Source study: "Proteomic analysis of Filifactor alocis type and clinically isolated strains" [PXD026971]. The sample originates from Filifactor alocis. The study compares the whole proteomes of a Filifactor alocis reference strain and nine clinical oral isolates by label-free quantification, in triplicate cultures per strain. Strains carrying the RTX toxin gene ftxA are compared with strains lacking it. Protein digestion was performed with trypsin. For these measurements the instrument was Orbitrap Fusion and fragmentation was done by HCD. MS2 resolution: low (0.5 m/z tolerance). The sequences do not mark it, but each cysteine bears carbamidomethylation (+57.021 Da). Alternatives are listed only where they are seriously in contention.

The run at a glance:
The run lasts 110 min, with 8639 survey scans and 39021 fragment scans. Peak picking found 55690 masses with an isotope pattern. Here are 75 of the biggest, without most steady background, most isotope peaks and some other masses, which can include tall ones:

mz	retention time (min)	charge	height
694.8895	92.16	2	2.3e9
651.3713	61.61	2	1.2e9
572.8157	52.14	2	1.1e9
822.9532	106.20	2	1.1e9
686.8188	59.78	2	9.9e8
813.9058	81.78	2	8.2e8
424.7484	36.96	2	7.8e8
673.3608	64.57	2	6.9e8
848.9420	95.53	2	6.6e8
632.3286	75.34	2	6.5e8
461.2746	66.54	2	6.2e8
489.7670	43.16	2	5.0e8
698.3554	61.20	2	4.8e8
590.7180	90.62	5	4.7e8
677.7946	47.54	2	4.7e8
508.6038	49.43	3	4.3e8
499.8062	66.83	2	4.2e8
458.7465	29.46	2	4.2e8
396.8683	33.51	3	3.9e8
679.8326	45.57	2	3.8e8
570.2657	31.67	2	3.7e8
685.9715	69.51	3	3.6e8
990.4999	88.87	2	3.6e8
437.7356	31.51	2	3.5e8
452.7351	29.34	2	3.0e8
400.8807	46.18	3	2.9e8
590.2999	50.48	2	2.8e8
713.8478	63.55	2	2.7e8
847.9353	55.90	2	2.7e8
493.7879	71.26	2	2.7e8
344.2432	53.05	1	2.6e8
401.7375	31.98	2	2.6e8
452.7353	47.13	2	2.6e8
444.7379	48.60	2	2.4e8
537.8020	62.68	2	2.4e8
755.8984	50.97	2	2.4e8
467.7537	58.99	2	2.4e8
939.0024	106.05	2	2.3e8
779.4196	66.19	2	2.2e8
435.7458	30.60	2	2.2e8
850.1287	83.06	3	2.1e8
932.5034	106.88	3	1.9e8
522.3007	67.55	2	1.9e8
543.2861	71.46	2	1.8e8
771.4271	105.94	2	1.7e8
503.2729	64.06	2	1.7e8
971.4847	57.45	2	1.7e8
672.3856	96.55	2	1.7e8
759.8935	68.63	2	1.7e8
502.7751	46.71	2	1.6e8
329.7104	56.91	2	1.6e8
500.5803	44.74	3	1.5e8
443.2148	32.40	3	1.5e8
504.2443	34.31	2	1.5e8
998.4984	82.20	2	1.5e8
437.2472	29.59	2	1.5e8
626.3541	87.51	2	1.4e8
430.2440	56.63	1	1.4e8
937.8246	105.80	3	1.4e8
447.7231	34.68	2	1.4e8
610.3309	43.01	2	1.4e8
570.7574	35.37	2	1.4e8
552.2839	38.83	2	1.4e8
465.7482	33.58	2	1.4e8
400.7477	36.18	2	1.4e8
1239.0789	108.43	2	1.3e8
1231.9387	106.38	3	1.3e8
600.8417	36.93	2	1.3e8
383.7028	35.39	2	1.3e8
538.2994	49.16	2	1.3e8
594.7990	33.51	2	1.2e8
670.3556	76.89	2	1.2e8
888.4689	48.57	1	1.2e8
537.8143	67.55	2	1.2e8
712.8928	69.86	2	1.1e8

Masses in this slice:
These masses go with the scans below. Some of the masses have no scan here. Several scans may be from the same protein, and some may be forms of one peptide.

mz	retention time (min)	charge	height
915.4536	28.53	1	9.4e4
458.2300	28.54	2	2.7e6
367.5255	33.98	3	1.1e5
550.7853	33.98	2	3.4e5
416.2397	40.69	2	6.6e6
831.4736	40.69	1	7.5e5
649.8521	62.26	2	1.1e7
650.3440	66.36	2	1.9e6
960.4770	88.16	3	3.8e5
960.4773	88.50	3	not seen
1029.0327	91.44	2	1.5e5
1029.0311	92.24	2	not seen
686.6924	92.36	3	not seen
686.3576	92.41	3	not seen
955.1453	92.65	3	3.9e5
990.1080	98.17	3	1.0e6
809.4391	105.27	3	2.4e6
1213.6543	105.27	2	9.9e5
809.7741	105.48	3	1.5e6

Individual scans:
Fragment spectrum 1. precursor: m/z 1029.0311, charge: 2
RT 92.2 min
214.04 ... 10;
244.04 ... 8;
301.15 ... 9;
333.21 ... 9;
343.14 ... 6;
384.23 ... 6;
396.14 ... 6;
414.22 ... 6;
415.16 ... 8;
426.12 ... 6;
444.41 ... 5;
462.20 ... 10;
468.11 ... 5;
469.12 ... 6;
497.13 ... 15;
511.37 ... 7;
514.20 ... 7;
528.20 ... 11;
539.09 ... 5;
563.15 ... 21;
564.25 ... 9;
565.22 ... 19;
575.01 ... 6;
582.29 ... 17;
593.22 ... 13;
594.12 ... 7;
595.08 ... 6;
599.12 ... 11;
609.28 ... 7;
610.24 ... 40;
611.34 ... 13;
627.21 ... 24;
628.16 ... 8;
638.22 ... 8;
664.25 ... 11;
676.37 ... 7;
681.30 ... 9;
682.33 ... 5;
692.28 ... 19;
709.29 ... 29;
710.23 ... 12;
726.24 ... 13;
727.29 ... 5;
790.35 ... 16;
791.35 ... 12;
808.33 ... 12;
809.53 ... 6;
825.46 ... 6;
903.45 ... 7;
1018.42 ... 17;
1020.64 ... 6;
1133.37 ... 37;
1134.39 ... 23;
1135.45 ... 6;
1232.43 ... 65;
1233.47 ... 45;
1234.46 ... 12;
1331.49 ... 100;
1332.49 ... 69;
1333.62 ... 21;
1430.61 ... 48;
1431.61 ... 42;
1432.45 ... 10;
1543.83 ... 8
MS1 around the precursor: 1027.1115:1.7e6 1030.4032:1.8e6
Identified fragments: 214.04: b2, 333.21: y2, 343.14: b3, 462.20: y3, 497.13: b5-NH3, 514.20: b5, 563.15: y4, 564.25: y4 isotope, 599.12: a6, 609.28: b6-H2O, 610.24: b6-NH3, 611.34: b6-NH3 isotope, 627.21: b6, 628.16: b6 isotope, 676.37: y5, 709.29: b7-NH3, 710.23: b7-NH3 isotope, 726.24: b7, 727.29: b7 isotope, 790.35: y6, 808.33: b8-NH3, 809.53: b8-NH3 isotope, 825.46: b8, 903.45: y7, 1018.42: y8, 1133.37: y9, 1134.39: y9 isotope, 1232.43: y10, 1233.47: y10 isotope, 1331.49: y11, 1332.49: y11 isotope, 1430.61: y12, 1431.61: y12 isotope, 1543.83: y13
Assignment: VNEGNLVVVDDINLTEWK [high]

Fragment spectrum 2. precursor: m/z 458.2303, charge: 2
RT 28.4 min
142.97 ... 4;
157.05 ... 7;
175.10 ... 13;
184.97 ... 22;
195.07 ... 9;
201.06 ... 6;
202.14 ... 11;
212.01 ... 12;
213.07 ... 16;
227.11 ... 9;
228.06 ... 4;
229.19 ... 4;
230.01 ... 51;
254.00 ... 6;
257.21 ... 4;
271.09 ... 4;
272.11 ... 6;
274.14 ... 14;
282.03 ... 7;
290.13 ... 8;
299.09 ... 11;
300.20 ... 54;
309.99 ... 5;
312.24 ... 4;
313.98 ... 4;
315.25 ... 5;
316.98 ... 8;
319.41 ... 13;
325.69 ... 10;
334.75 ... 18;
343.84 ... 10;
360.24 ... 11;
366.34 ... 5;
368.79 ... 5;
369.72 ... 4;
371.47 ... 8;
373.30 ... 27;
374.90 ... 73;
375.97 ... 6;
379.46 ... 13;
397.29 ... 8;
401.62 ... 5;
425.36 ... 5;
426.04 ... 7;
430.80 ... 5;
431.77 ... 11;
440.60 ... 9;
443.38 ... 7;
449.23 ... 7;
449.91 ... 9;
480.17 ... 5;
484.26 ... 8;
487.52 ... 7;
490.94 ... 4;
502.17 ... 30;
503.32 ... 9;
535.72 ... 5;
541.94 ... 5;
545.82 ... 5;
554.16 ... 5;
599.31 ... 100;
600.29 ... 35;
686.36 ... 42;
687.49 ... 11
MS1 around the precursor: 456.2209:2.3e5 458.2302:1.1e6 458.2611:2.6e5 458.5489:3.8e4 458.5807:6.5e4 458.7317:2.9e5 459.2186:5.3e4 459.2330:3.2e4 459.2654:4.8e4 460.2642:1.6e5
Identified fragments: 157.05: y1-H2O, 175.10: y1, 202.14: a2, 212.01: b2-H2O, 213.07: b2-NH3, 230.01: b2, 257.21: y2-NH3, 274.14: y2, 299.09: b3-H2O, 300.20: y5^2+, 316.98: b3, 343.84: y6^2+, 373.30: y3, 449.23: precursor-H2O^2+, 484.26: y4-H2O, 502.17: y4, 503.32: y4 isotope, 599.31: y5, 600.29: y5 isotope, 686.36: y6, 687.49: y6 isotope
Assignment: DNSPEVVR [high]

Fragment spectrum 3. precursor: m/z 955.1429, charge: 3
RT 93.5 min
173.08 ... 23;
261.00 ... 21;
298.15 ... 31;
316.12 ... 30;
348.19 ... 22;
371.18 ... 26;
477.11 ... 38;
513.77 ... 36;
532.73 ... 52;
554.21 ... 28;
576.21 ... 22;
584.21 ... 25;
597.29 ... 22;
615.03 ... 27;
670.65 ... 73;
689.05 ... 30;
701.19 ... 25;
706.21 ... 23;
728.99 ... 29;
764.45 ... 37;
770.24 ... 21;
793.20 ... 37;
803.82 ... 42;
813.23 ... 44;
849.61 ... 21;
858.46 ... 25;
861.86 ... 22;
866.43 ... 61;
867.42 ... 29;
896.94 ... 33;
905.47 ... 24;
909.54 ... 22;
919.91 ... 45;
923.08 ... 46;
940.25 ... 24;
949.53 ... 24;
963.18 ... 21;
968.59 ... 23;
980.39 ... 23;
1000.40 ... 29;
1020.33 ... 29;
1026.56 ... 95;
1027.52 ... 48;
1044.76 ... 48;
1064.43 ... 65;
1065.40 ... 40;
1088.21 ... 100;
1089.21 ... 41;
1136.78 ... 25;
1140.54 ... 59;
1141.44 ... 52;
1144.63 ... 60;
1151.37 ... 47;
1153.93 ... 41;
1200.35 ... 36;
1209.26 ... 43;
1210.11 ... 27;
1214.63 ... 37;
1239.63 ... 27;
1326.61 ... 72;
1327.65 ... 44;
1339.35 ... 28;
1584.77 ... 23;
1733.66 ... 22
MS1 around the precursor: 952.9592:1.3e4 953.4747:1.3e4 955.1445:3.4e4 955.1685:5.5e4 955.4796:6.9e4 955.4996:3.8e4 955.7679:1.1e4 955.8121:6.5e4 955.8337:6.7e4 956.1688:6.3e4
Identified fragments: 173.08: y3^2+, 298.15: b3-H2O, 316.12: b3, 576.21: b5, 728.99: y12^2+, 764.45: y13^2+, 793.20: y14^2+, 866.43: y15^2+, 905.47: b8, 923.08: y16^2+, 949.53: precursor-H2O^3+, 980.39: y17^2+, 1044.76: y18^2+, 1088.21: y19^2+, 1144.63: y20^2+, 1209.26: y21^2+, 1214.63: y10, 1339.35: y23^2+, 1584.77: y14
Assignment: VSEMELSENLFGAEINEHVVYQVVK [high]

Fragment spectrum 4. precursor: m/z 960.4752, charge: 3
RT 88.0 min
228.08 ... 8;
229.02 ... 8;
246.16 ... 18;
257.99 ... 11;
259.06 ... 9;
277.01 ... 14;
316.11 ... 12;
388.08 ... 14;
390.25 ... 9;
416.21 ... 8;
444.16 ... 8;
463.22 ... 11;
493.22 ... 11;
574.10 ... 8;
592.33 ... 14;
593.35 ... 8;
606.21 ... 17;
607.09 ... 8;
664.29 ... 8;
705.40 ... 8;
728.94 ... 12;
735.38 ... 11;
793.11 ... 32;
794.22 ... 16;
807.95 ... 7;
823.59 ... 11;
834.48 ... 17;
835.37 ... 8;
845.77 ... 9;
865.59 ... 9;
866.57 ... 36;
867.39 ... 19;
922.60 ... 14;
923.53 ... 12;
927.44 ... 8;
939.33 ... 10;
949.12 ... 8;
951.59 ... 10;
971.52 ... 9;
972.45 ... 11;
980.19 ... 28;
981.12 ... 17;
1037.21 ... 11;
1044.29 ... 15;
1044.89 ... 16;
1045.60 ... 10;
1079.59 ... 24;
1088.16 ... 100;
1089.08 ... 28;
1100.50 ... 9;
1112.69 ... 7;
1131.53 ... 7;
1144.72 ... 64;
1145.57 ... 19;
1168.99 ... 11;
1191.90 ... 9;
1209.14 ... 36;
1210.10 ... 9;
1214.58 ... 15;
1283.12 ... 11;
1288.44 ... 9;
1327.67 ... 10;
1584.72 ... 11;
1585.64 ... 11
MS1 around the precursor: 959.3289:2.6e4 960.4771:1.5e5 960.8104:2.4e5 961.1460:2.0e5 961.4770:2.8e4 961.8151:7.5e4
Compared with scan 3, this peptide measures about 16.00 Da heavier. Shared peaks include that scan's y14, y14^2+, y15^2+, y17^2+, y18^2+, y19^2+, y20^2+ and y21^2+. Shifted by that mass: that scan's b5 to 592.33.
Identified fragments: 228.08: y2-H2O, 246.16: y2, 316.11: b3, 463.22: b4, 574.10: b5-H2O, 592.33: b5, 664.29: y11^2+, 705.40: b6, 728.94: y12^2+, 735.38: y6, 793.11: y14^2+, 834.48: y7, 835.37: y7 isotope, 866.57: y15^2+, 927.44: y24^3+, 971.52: y8, 980.19: y17^2+, 1044.89: y18^2+, 1088.16: y19^2+, 1100.50: y9, 1131.53: b10-NH3, 1144.72: y20^2+, 1209.14: y21^2+, 1214.58: y10, 1283.12: y22^2+, 1327.67: y11, 1584.72: y14, 1585.64: y14 isotope
Assignment: VSEM(+15.99)ELSENLFGAEINEHVVYQVVK [high]

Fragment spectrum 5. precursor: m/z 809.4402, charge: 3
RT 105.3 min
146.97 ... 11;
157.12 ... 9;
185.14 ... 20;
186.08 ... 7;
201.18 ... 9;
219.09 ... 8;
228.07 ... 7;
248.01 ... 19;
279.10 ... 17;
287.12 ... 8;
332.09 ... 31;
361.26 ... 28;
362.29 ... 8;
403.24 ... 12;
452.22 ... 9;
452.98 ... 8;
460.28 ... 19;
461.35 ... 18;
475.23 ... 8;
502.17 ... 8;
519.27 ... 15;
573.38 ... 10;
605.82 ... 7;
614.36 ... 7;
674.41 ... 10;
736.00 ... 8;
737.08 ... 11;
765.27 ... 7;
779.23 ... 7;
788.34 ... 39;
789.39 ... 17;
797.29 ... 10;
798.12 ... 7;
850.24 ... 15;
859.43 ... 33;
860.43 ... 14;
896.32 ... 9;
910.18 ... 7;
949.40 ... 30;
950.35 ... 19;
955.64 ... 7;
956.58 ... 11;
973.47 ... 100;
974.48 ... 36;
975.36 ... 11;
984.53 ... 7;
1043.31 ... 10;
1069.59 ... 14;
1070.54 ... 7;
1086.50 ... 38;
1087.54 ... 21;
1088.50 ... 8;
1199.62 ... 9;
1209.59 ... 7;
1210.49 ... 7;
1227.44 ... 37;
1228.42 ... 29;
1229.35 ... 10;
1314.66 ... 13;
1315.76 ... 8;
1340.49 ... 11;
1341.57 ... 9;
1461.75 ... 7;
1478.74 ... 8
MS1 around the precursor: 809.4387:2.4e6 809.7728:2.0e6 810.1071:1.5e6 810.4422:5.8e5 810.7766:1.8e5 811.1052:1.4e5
Identified fragments: 146.97: y1, 157.12: a2, 185.14: b2, 248.01: y2, 287.12: y5^2+, 332.09: b3, 361.26: y3, 362.29: y3 isotope, 403.24: a4, 460.28: y4, 475.23: b9^2+, 573.38: y5, 614.36: b11^2+, 674.41: y6, 788.34: y7, 789.39: y7 isotope, 850.24: b8, 859.43: y8, 860.43: y8 isotope, 949.40: b9, 950.35: b9 isotope, 955.64: y9-H2O, 956.58: y9-NH3, 973.47: y9, 974.48: y9 isotope, 1069.59: y10-NH3, 1070.54: y10-NH3 isotope, 1086.50: y10, 1087.54: y10 isotope, 1199.62: y11, 1209.59: b11-H2O, 1227.44: b11, 1228.42: b11 isotope, 1314.66: y12, 1315.76: y12 isotope, 1340.49: b12, 1341.57: b12 isotope
Assignment: IAFVGTM(+15.99)NVYDILNANTLVLTK [high]

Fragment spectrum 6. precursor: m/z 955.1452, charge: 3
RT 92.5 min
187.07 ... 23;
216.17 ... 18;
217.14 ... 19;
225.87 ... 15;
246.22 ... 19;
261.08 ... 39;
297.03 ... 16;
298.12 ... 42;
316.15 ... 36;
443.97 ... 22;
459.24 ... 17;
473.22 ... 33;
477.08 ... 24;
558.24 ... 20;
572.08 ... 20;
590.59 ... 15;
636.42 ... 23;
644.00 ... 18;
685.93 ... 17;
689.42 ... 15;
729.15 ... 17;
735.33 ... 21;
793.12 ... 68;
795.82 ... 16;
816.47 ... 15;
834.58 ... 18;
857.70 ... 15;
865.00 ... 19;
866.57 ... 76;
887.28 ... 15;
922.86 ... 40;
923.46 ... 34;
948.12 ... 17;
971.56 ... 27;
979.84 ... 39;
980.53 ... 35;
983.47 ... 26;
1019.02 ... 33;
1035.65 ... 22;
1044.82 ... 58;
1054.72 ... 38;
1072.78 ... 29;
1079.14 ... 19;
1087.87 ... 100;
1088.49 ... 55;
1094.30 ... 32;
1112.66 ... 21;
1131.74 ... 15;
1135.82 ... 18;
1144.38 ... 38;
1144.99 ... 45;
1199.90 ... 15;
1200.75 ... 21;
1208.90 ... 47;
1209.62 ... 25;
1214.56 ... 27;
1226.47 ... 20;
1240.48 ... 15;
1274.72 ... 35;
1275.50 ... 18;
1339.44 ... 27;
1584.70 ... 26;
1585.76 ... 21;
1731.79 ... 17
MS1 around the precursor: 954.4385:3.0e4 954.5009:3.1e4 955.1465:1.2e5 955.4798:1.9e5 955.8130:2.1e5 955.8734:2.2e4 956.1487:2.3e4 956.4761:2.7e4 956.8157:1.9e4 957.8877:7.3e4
Same precursor as scan 3. Recurring here: that scan's y14^2+, y15^2+, y16^2+, y18^2+, y19^2+, y20^2+, y21^2+ and y23^2+.
Identified fragments: 187.07: b2, 246.22: y2, 298.12: b3-H2O, 316.15: b3, 473.22: y4, 558.24: b5-H2O, 636.42: y5, 689.42: b6, 729.15: y12^2+, 735.33: y6, 793.12: y14^2+, 816.47: b15-H2O^2+ or y7-H2O, 834.58: y7, 866.57: y15^2+, 887.28: b8-H2O or y23-H2O^3+, 922.86: y16^2+, 971.56: y8, 979.84: y17^2+, 1035.65: y18-H2O^2+, 1044.82: y18^2+, 1079.14: y19-H2O^2+, 1087.87: y19^2+, 1144.99: y20^2+, 1208.90: y21^2+, 1214.56: y10, 1274.72: y22^2+, 1339.44: y23^2+, 1584.70: y14, 1585.76: y14 isotope, 1731.79: y15
Assignment: VSEMELSENLFGAEINEHVVYQVVK [high]

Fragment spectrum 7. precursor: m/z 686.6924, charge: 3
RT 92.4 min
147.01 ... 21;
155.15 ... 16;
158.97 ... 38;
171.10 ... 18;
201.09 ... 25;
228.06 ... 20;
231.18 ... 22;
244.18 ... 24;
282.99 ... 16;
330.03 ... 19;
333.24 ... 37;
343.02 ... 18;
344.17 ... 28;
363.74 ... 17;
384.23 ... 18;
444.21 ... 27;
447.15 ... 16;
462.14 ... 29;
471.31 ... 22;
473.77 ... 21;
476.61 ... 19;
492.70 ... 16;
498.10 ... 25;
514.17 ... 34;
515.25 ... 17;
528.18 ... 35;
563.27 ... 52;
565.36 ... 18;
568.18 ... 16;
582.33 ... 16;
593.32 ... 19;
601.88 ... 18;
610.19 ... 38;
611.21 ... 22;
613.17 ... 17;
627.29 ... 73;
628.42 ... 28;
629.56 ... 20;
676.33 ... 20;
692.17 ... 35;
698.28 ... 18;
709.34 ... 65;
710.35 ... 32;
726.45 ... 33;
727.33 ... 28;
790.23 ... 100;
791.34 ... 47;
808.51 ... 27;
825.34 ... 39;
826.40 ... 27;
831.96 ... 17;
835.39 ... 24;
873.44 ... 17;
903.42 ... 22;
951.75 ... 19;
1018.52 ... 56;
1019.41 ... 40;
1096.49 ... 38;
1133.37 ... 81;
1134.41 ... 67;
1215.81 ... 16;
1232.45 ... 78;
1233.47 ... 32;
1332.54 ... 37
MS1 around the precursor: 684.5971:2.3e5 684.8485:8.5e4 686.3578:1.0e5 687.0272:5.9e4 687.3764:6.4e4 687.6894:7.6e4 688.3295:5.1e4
Identified fragments: 147.01: y1, 158.97: immonium W, 333.24: y2, 343.02: b3, 444.21: y3-H2O, 462.14: y3, 514.17: b5, 563.27: y4, 610.19: b6-NH3, 627.29: b6, 628.42: b6 isotope, 676.33: y5, 698.28: a7, 709.34: b7-NH3, 710.35: b7-NH3 isotope, 726.45: b7, 790.23: y6, 791.34: y6 isotope, 825.34: b8, 903.42: y7, 1018.52: y8, 1019.41: y8 isotope, 1133.37: y9, 1134.41: y9 isotope, 1232.45: y10, 1233.47: y10 isotope
Assignment: VNEGNLVVVDDINLTEWK isolated at M+1 [fairly high]; VN(+0.98)EGNLVVVDDINLTEWK [very low]

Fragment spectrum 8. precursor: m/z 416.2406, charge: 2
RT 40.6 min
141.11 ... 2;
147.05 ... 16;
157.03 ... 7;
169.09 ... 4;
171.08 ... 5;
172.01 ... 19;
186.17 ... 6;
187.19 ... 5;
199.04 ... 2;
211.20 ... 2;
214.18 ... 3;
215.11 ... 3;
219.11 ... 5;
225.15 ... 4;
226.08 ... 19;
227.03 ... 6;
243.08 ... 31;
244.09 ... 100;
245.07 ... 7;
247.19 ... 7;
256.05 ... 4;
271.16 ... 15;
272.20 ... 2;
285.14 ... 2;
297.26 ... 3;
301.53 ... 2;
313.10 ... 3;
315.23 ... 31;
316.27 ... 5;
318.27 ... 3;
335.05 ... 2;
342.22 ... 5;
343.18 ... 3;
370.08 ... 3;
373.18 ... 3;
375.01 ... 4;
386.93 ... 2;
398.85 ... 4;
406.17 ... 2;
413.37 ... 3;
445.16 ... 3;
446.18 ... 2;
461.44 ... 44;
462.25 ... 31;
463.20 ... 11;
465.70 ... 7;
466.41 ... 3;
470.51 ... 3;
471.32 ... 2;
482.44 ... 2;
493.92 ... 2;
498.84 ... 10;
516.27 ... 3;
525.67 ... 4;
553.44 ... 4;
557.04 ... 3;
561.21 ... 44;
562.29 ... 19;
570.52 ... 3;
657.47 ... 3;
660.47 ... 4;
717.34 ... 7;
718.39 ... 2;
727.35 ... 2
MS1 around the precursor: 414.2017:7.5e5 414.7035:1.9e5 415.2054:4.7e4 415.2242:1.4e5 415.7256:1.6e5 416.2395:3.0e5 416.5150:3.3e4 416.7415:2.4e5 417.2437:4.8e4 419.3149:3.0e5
Identified fragments: 147.05: y1, 172.01: b3, 226.08: y2-H2O, 244.09: y2, 271.16: b4, 315.23: y3, 370.08: b5, 445.16: y4-NH3, 462.25: y4, 463.20: y4 isotope, 561.21: y5, 562.29: y5 isotope, 717.34: y7, 718.39: y7 isotope
Assignment: GGGVVFAPK [high]

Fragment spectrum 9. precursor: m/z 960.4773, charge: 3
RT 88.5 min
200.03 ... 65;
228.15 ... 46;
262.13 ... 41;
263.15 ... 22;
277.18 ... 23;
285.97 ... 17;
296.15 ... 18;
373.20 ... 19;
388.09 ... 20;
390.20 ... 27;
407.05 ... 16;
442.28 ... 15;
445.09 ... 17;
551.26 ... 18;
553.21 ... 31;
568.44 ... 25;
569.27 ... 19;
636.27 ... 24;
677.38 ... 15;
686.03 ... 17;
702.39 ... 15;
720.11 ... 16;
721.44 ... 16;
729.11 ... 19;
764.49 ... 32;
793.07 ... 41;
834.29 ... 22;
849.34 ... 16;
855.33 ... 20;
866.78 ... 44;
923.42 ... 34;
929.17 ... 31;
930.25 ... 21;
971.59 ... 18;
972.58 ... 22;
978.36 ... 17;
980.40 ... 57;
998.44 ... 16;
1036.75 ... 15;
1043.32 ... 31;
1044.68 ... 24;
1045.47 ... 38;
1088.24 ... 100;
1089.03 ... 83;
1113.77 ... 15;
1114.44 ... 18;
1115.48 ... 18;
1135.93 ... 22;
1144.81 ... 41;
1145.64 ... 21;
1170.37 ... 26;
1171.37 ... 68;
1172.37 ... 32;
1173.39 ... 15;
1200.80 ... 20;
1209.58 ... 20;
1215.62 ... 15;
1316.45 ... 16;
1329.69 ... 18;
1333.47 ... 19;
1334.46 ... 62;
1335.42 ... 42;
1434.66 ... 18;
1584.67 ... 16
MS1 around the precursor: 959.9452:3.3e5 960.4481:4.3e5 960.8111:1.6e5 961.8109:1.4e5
Same precursor as scan 4 and at about the same time. Recurring here: that scan's y14, y14^2+, y15^2+, y17^2+, y18^2+, y19^2+, y20^2+ and y21^2+.
Identified fragments: 228.15: y2-H2O, 445.09: b4-H2O, 636.27: y5, 729.11: y12^2+, 764.49: y13^2+, 793.07: y14^2+, 834.29: y7, 866.78: y15^2+, 923.42: y16^2+, 971.59: y8, 980.40: y17^2+, 1044.68: y18^2+, 1088.24: y19^2+, 1113.77: b20-H2O^2+, 1144.81: y20^2+, 1209.58: y21^2+, 1584.67: y14
Assignment: VSEM(+15.99)ELSENLFGAEINEHVVYQVVK [high]

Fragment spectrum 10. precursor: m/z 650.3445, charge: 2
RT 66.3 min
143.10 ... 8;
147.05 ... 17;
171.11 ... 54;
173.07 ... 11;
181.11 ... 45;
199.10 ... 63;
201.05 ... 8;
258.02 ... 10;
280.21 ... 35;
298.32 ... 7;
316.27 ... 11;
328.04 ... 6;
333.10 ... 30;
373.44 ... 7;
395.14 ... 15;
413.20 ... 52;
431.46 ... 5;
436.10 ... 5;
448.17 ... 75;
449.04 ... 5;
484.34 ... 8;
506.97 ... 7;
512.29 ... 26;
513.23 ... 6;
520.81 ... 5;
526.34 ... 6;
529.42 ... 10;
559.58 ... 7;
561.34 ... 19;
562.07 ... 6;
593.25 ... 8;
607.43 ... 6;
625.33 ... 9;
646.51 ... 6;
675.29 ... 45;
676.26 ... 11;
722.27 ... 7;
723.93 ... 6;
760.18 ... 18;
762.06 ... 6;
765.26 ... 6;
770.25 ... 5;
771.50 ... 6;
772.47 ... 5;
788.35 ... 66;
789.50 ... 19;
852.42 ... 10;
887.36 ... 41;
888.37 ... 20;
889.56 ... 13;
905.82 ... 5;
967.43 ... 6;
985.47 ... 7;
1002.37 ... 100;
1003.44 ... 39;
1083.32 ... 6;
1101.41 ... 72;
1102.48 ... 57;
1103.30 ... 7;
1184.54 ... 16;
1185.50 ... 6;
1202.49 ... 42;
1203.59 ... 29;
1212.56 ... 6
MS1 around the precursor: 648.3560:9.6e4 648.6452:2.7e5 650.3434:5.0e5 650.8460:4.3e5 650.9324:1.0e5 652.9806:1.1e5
Identified fragments: 147.05: y1, 171.11: a2, 181.11: b2-H2O, 199.10: b2, 258.02: y2-H2O, 280.21: b3-H2O, 298.32: b3, 333.10: y3, 395.14: b4-H2O, 413.20: b4, 448.17: y4, 449.04: y4 isotope, 484.34: a5, 512.29: b5, 513.23: b5 isotope, 561.34: y5, 607.43: b6-H2O, 625.33: b6, 675.29: y6, 676.26: y6 isotope, 722.27: b7-NH3, 770.25: y7-H2O, 788.35: y7, 789.50: y7 isotope, 852.42: b8, 887.36: y8, 888.37: y8 isotope, 967.43: b9, 985.47: y9-NH3, 1002.37: y9, 1003.44: y9 isotope, 1101.41: y10, 1102.48: y10 isotope, 1184.54: y11-H2O, 1202.49: y11, 1203.59: y11 isotope
Assignment: PTVDVLNIN(+0.98)GEK [high]

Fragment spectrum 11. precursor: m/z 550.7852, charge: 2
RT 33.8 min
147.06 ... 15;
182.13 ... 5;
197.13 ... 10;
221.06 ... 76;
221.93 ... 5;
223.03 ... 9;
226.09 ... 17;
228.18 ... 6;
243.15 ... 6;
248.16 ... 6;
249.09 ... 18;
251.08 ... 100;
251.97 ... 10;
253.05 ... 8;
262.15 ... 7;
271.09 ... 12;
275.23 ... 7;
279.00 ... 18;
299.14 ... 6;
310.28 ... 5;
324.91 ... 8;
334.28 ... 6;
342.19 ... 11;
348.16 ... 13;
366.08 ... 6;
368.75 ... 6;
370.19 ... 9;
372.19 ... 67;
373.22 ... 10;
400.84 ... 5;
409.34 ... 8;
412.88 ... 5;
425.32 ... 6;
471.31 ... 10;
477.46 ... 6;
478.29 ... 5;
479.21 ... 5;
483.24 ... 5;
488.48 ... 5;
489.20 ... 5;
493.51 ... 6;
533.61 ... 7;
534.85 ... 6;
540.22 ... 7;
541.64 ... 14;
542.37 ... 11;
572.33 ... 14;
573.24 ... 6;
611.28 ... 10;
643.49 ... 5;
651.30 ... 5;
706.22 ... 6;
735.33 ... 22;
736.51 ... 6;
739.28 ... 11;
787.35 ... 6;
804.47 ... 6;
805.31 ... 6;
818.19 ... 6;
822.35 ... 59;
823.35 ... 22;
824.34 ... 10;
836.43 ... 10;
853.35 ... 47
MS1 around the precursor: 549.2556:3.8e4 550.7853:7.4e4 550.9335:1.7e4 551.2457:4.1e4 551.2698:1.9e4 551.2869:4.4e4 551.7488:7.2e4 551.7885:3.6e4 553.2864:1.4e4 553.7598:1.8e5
Identified fragments: 147.06: y1, 251.08: a2, 275.23: y2, 279.00: b2, 348.16: b3-H2O, 366.08: b3, 372.19: y3, 373.22: y3 isotope, 471.31: y4, 541.64: precursor-H2O^2+, 572.33: y5, 573.24: y5 isotope, 735.33: y6, 736.51: y6 isotope, 804.47: y7-H2O, 805.31: y7-NH3, 822.35: y7, 823.35: y7 isotope
Assignment: DYSYTVPKK [high]

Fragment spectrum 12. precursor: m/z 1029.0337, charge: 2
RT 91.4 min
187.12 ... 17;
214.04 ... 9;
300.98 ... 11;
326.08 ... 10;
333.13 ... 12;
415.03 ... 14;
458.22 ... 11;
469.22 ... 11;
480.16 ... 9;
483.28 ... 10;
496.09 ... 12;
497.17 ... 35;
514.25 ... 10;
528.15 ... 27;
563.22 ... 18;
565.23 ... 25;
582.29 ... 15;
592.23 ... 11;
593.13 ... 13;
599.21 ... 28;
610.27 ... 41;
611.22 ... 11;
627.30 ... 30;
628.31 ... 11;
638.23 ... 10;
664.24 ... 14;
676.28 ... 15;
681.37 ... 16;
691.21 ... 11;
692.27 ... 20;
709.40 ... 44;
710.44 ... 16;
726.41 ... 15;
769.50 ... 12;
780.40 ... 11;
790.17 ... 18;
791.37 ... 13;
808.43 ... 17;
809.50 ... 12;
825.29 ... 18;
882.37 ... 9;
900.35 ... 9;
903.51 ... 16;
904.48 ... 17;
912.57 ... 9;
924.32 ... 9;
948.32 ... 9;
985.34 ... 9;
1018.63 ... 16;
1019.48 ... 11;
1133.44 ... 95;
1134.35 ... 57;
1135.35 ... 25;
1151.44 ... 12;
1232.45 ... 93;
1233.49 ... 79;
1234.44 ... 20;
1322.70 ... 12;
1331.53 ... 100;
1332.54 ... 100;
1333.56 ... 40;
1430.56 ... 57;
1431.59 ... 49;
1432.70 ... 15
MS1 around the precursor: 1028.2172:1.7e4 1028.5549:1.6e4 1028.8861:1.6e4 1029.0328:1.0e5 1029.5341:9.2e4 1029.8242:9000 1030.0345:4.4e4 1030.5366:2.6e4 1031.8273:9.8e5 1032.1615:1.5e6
Same precursor as scan 1. Shared peaks include that scan's y2, y4, y5, y6, y9, y10, y11 and y12.
Identified fragments: 214.04: b2, 326.08: b3-NH3, 333.13: y2, 496.09: b5-H2O, 563.22: y4, 599.21: a6, 627.30: b6, 628.31: b6 isotope, 676.28: y5, 790.17: y6, 825.29: b8, 924.32: b9, 1133.44: y9, 1134.35: y9 isotope, 1232.45: y10, 1233.49: y10 isotope, 1331.53: y11, 1332.54: y11 isotope, 1430.56: y12, 1431.59: y12 isotope
Assignment: VNEGNLVVVDDINLTEWK [high]

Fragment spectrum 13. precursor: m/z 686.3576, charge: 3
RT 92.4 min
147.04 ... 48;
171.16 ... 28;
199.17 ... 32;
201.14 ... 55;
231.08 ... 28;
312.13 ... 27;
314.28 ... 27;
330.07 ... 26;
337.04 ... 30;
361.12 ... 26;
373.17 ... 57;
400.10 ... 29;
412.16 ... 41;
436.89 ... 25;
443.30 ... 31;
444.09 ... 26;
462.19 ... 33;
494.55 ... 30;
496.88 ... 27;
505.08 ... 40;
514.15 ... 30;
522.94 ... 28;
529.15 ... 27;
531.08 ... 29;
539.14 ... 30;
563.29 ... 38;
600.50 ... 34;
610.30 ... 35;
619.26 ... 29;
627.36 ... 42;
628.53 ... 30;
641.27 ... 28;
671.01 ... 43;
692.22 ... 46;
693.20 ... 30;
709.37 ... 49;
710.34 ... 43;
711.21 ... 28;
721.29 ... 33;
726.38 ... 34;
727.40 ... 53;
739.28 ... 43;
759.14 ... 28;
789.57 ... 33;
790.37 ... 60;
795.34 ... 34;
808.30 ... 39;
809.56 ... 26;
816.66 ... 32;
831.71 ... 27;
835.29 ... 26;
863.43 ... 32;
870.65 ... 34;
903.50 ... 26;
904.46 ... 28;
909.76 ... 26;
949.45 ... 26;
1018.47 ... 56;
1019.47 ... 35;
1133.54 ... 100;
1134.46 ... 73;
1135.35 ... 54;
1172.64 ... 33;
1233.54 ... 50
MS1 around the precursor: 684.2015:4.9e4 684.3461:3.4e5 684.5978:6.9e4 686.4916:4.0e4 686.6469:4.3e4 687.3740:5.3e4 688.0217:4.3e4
The same neutral mass as scan 12, at another charge. Shared peaks include scan 12's b6, y4, y6 and y9.
Identified fragments: 147.04: y1, 314.28: b6^2+, 400.10: b4, 462.19: y3, 514.15: b5, 563.29: y4, 610.30: b6-NH3, 627.36: b6, 709.37: b7-NH3, 726.38: b7, 789.57: b15-H2O^2+, 790.37: y6, 863.43: b16^2+, 903.50: y7, 1018.47: y8, 1019.47: y8 isotope, 1133.54: y9, 1134.46: y9 isotope
Assignment: VNEGNLVVVDDINLTEWK [high]

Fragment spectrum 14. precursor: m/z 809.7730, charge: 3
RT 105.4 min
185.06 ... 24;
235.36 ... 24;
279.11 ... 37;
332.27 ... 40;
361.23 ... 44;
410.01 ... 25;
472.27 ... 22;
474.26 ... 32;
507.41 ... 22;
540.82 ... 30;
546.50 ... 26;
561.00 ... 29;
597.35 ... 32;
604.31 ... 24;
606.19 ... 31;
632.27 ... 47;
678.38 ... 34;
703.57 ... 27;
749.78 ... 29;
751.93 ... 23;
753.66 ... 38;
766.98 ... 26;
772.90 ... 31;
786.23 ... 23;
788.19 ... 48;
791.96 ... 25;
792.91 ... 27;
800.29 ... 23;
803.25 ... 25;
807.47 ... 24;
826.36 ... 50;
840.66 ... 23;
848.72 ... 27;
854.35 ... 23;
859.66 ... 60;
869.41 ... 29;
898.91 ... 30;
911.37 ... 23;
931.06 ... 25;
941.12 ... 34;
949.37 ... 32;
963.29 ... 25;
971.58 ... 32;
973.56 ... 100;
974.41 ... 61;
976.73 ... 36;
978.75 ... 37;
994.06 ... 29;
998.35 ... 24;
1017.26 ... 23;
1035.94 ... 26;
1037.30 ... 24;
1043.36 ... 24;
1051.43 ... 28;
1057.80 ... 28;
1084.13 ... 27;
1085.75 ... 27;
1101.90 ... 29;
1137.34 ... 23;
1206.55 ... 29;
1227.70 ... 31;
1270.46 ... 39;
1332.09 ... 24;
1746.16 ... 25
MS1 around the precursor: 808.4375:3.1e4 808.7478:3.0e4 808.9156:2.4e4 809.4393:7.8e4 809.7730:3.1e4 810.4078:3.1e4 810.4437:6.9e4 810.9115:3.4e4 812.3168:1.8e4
Identified fragments: 185.06: b2, 332.27: b3, 361.23: y3, 859.66: y8, 949.37: b9, 973.56: y9, 974.41: y9 isotope, 998.35: y18^2+, 1227.70: b11
Assignment: IAFVGTM(+15.99)NVYDILNANTLVLTK isolated at M+1 [fairly high]

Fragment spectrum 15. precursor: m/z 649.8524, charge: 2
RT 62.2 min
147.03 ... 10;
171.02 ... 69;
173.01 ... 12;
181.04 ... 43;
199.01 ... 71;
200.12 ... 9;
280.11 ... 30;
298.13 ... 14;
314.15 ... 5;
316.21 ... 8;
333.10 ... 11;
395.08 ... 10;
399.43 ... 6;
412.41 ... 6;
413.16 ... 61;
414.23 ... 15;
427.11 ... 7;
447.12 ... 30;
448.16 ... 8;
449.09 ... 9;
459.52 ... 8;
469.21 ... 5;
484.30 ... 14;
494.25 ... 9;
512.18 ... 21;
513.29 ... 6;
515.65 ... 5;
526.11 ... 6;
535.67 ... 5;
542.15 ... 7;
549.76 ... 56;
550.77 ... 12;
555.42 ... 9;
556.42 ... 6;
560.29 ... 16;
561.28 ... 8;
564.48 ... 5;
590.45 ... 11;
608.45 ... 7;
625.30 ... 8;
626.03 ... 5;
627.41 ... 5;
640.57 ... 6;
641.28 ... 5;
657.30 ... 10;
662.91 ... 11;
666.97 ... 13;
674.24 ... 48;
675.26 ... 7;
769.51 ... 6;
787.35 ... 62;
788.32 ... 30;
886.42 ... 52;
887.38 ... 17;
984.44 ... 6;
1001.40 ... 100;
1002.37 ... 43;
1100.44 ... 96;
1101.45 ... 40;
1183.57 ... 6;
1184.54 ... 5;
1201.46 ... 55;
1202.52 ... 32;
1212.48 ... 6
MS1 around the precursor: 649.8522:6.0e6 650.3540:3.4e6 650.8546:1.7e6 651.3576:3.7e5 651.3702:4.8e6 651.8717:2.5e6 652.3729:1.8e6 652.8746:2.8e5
Compared with scan 10, this peptide measures about 0.98 Da lighter. The peaks in common include that scan's b2, b3, b4, b5, b6, y1 and y3.
Identified fragments: 147.03: y1, 171.02: a2, 181.04: b2-H2O, 199.01: b2, 280.11: b3-H2O, 298.13: b3, 316.21: y3-NH3, 333.10: y3, 395.08: b4-H2O, 413.16: b4, 414.23: b4 isotope, 447.12: y4, 448.16: y4 isotope, 484.30: a5, 494.25: b5-H2O, 512.18: b5, 513.29: b5 isotope, 560.29: y5, 625.30: b6, 657.30: y6-NH3, 674.24: y6, 675.26: y6 isotope, 787.35: y7, 788.32: y7 isotope, 886.42: y8, 887.38: y8 isotope, 984.44: y9-NH3, 1001.40: y9, 1002.37: y9 isotope, 1100.44: y10, 1101.45: y10 isotope, 1183.57: y11-H2O, 1201.46: y11, 1202.52: y11 isotope
Assignment: PTVDVLNINGEK [high]

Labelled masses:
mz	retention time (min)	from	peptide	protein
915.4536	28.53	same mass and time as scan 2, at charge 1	DNSPEVVR	rplD
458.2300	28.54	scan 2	DNSPEVVR	rplD
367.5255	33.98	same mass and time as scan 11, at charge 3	DYSYTVPKK	rplD
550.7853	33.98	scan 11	DYSYTVPKK	rplD
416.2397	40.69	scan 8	GGGVVFAPK	rplD
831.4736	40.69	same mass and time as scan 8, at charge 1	GGGVVFAPK	rplD
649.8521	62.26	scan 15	PTVDVLNINGEK	rplD
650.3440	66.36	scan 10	PTVDVLNIN(+0.98)GEK	rplD
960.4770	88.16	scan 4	VSEM(+15.99)ELSENLFGAEINEHVVYQVVK	rplD
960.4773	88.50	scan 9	VSEM(+15.99)ELSENLFGAEINEHVVYQVVK	rplD
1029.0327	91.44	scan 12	VNEGNLVVVDDINLTEWK	rplD
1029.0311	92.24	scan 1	VNEGNLVVVDDINLTEWK	rplD
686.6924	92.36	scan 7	VNEGNLVVVDDINLTEWK isolated at M+1	rplD
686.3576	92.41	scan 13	VNEGNLVVVDDINLTEWK	rplD
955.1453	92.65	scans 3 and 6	VSEMELSENLFGAEINEHVVYQVVK	rplD
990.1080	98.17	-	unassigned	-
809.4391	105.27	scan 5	IAFVGTM(+15.99)NVYDILNANTLVLTK	rplD
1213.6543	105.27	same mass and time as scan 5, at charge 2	IAFVGTM(+15.99)NVYDILNANTLVLTK	rplD
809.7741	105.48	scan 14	IAFVGTM(+15.99)NVYDILNANTLVLTK isolated at M+1	rplD

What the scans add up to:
- Scans 1, 2, 3, 4, 5, 6, 7, 8, 9, 10, 11, 12, 13, 14 and 15: 7 peptides of Large ribosomal subunit protein uL4 (rplD, D6GQ71). These scans cover residues 2-38, 85-93, 96-104, 118-135, 158-165 and 175-196 of its 207 residues.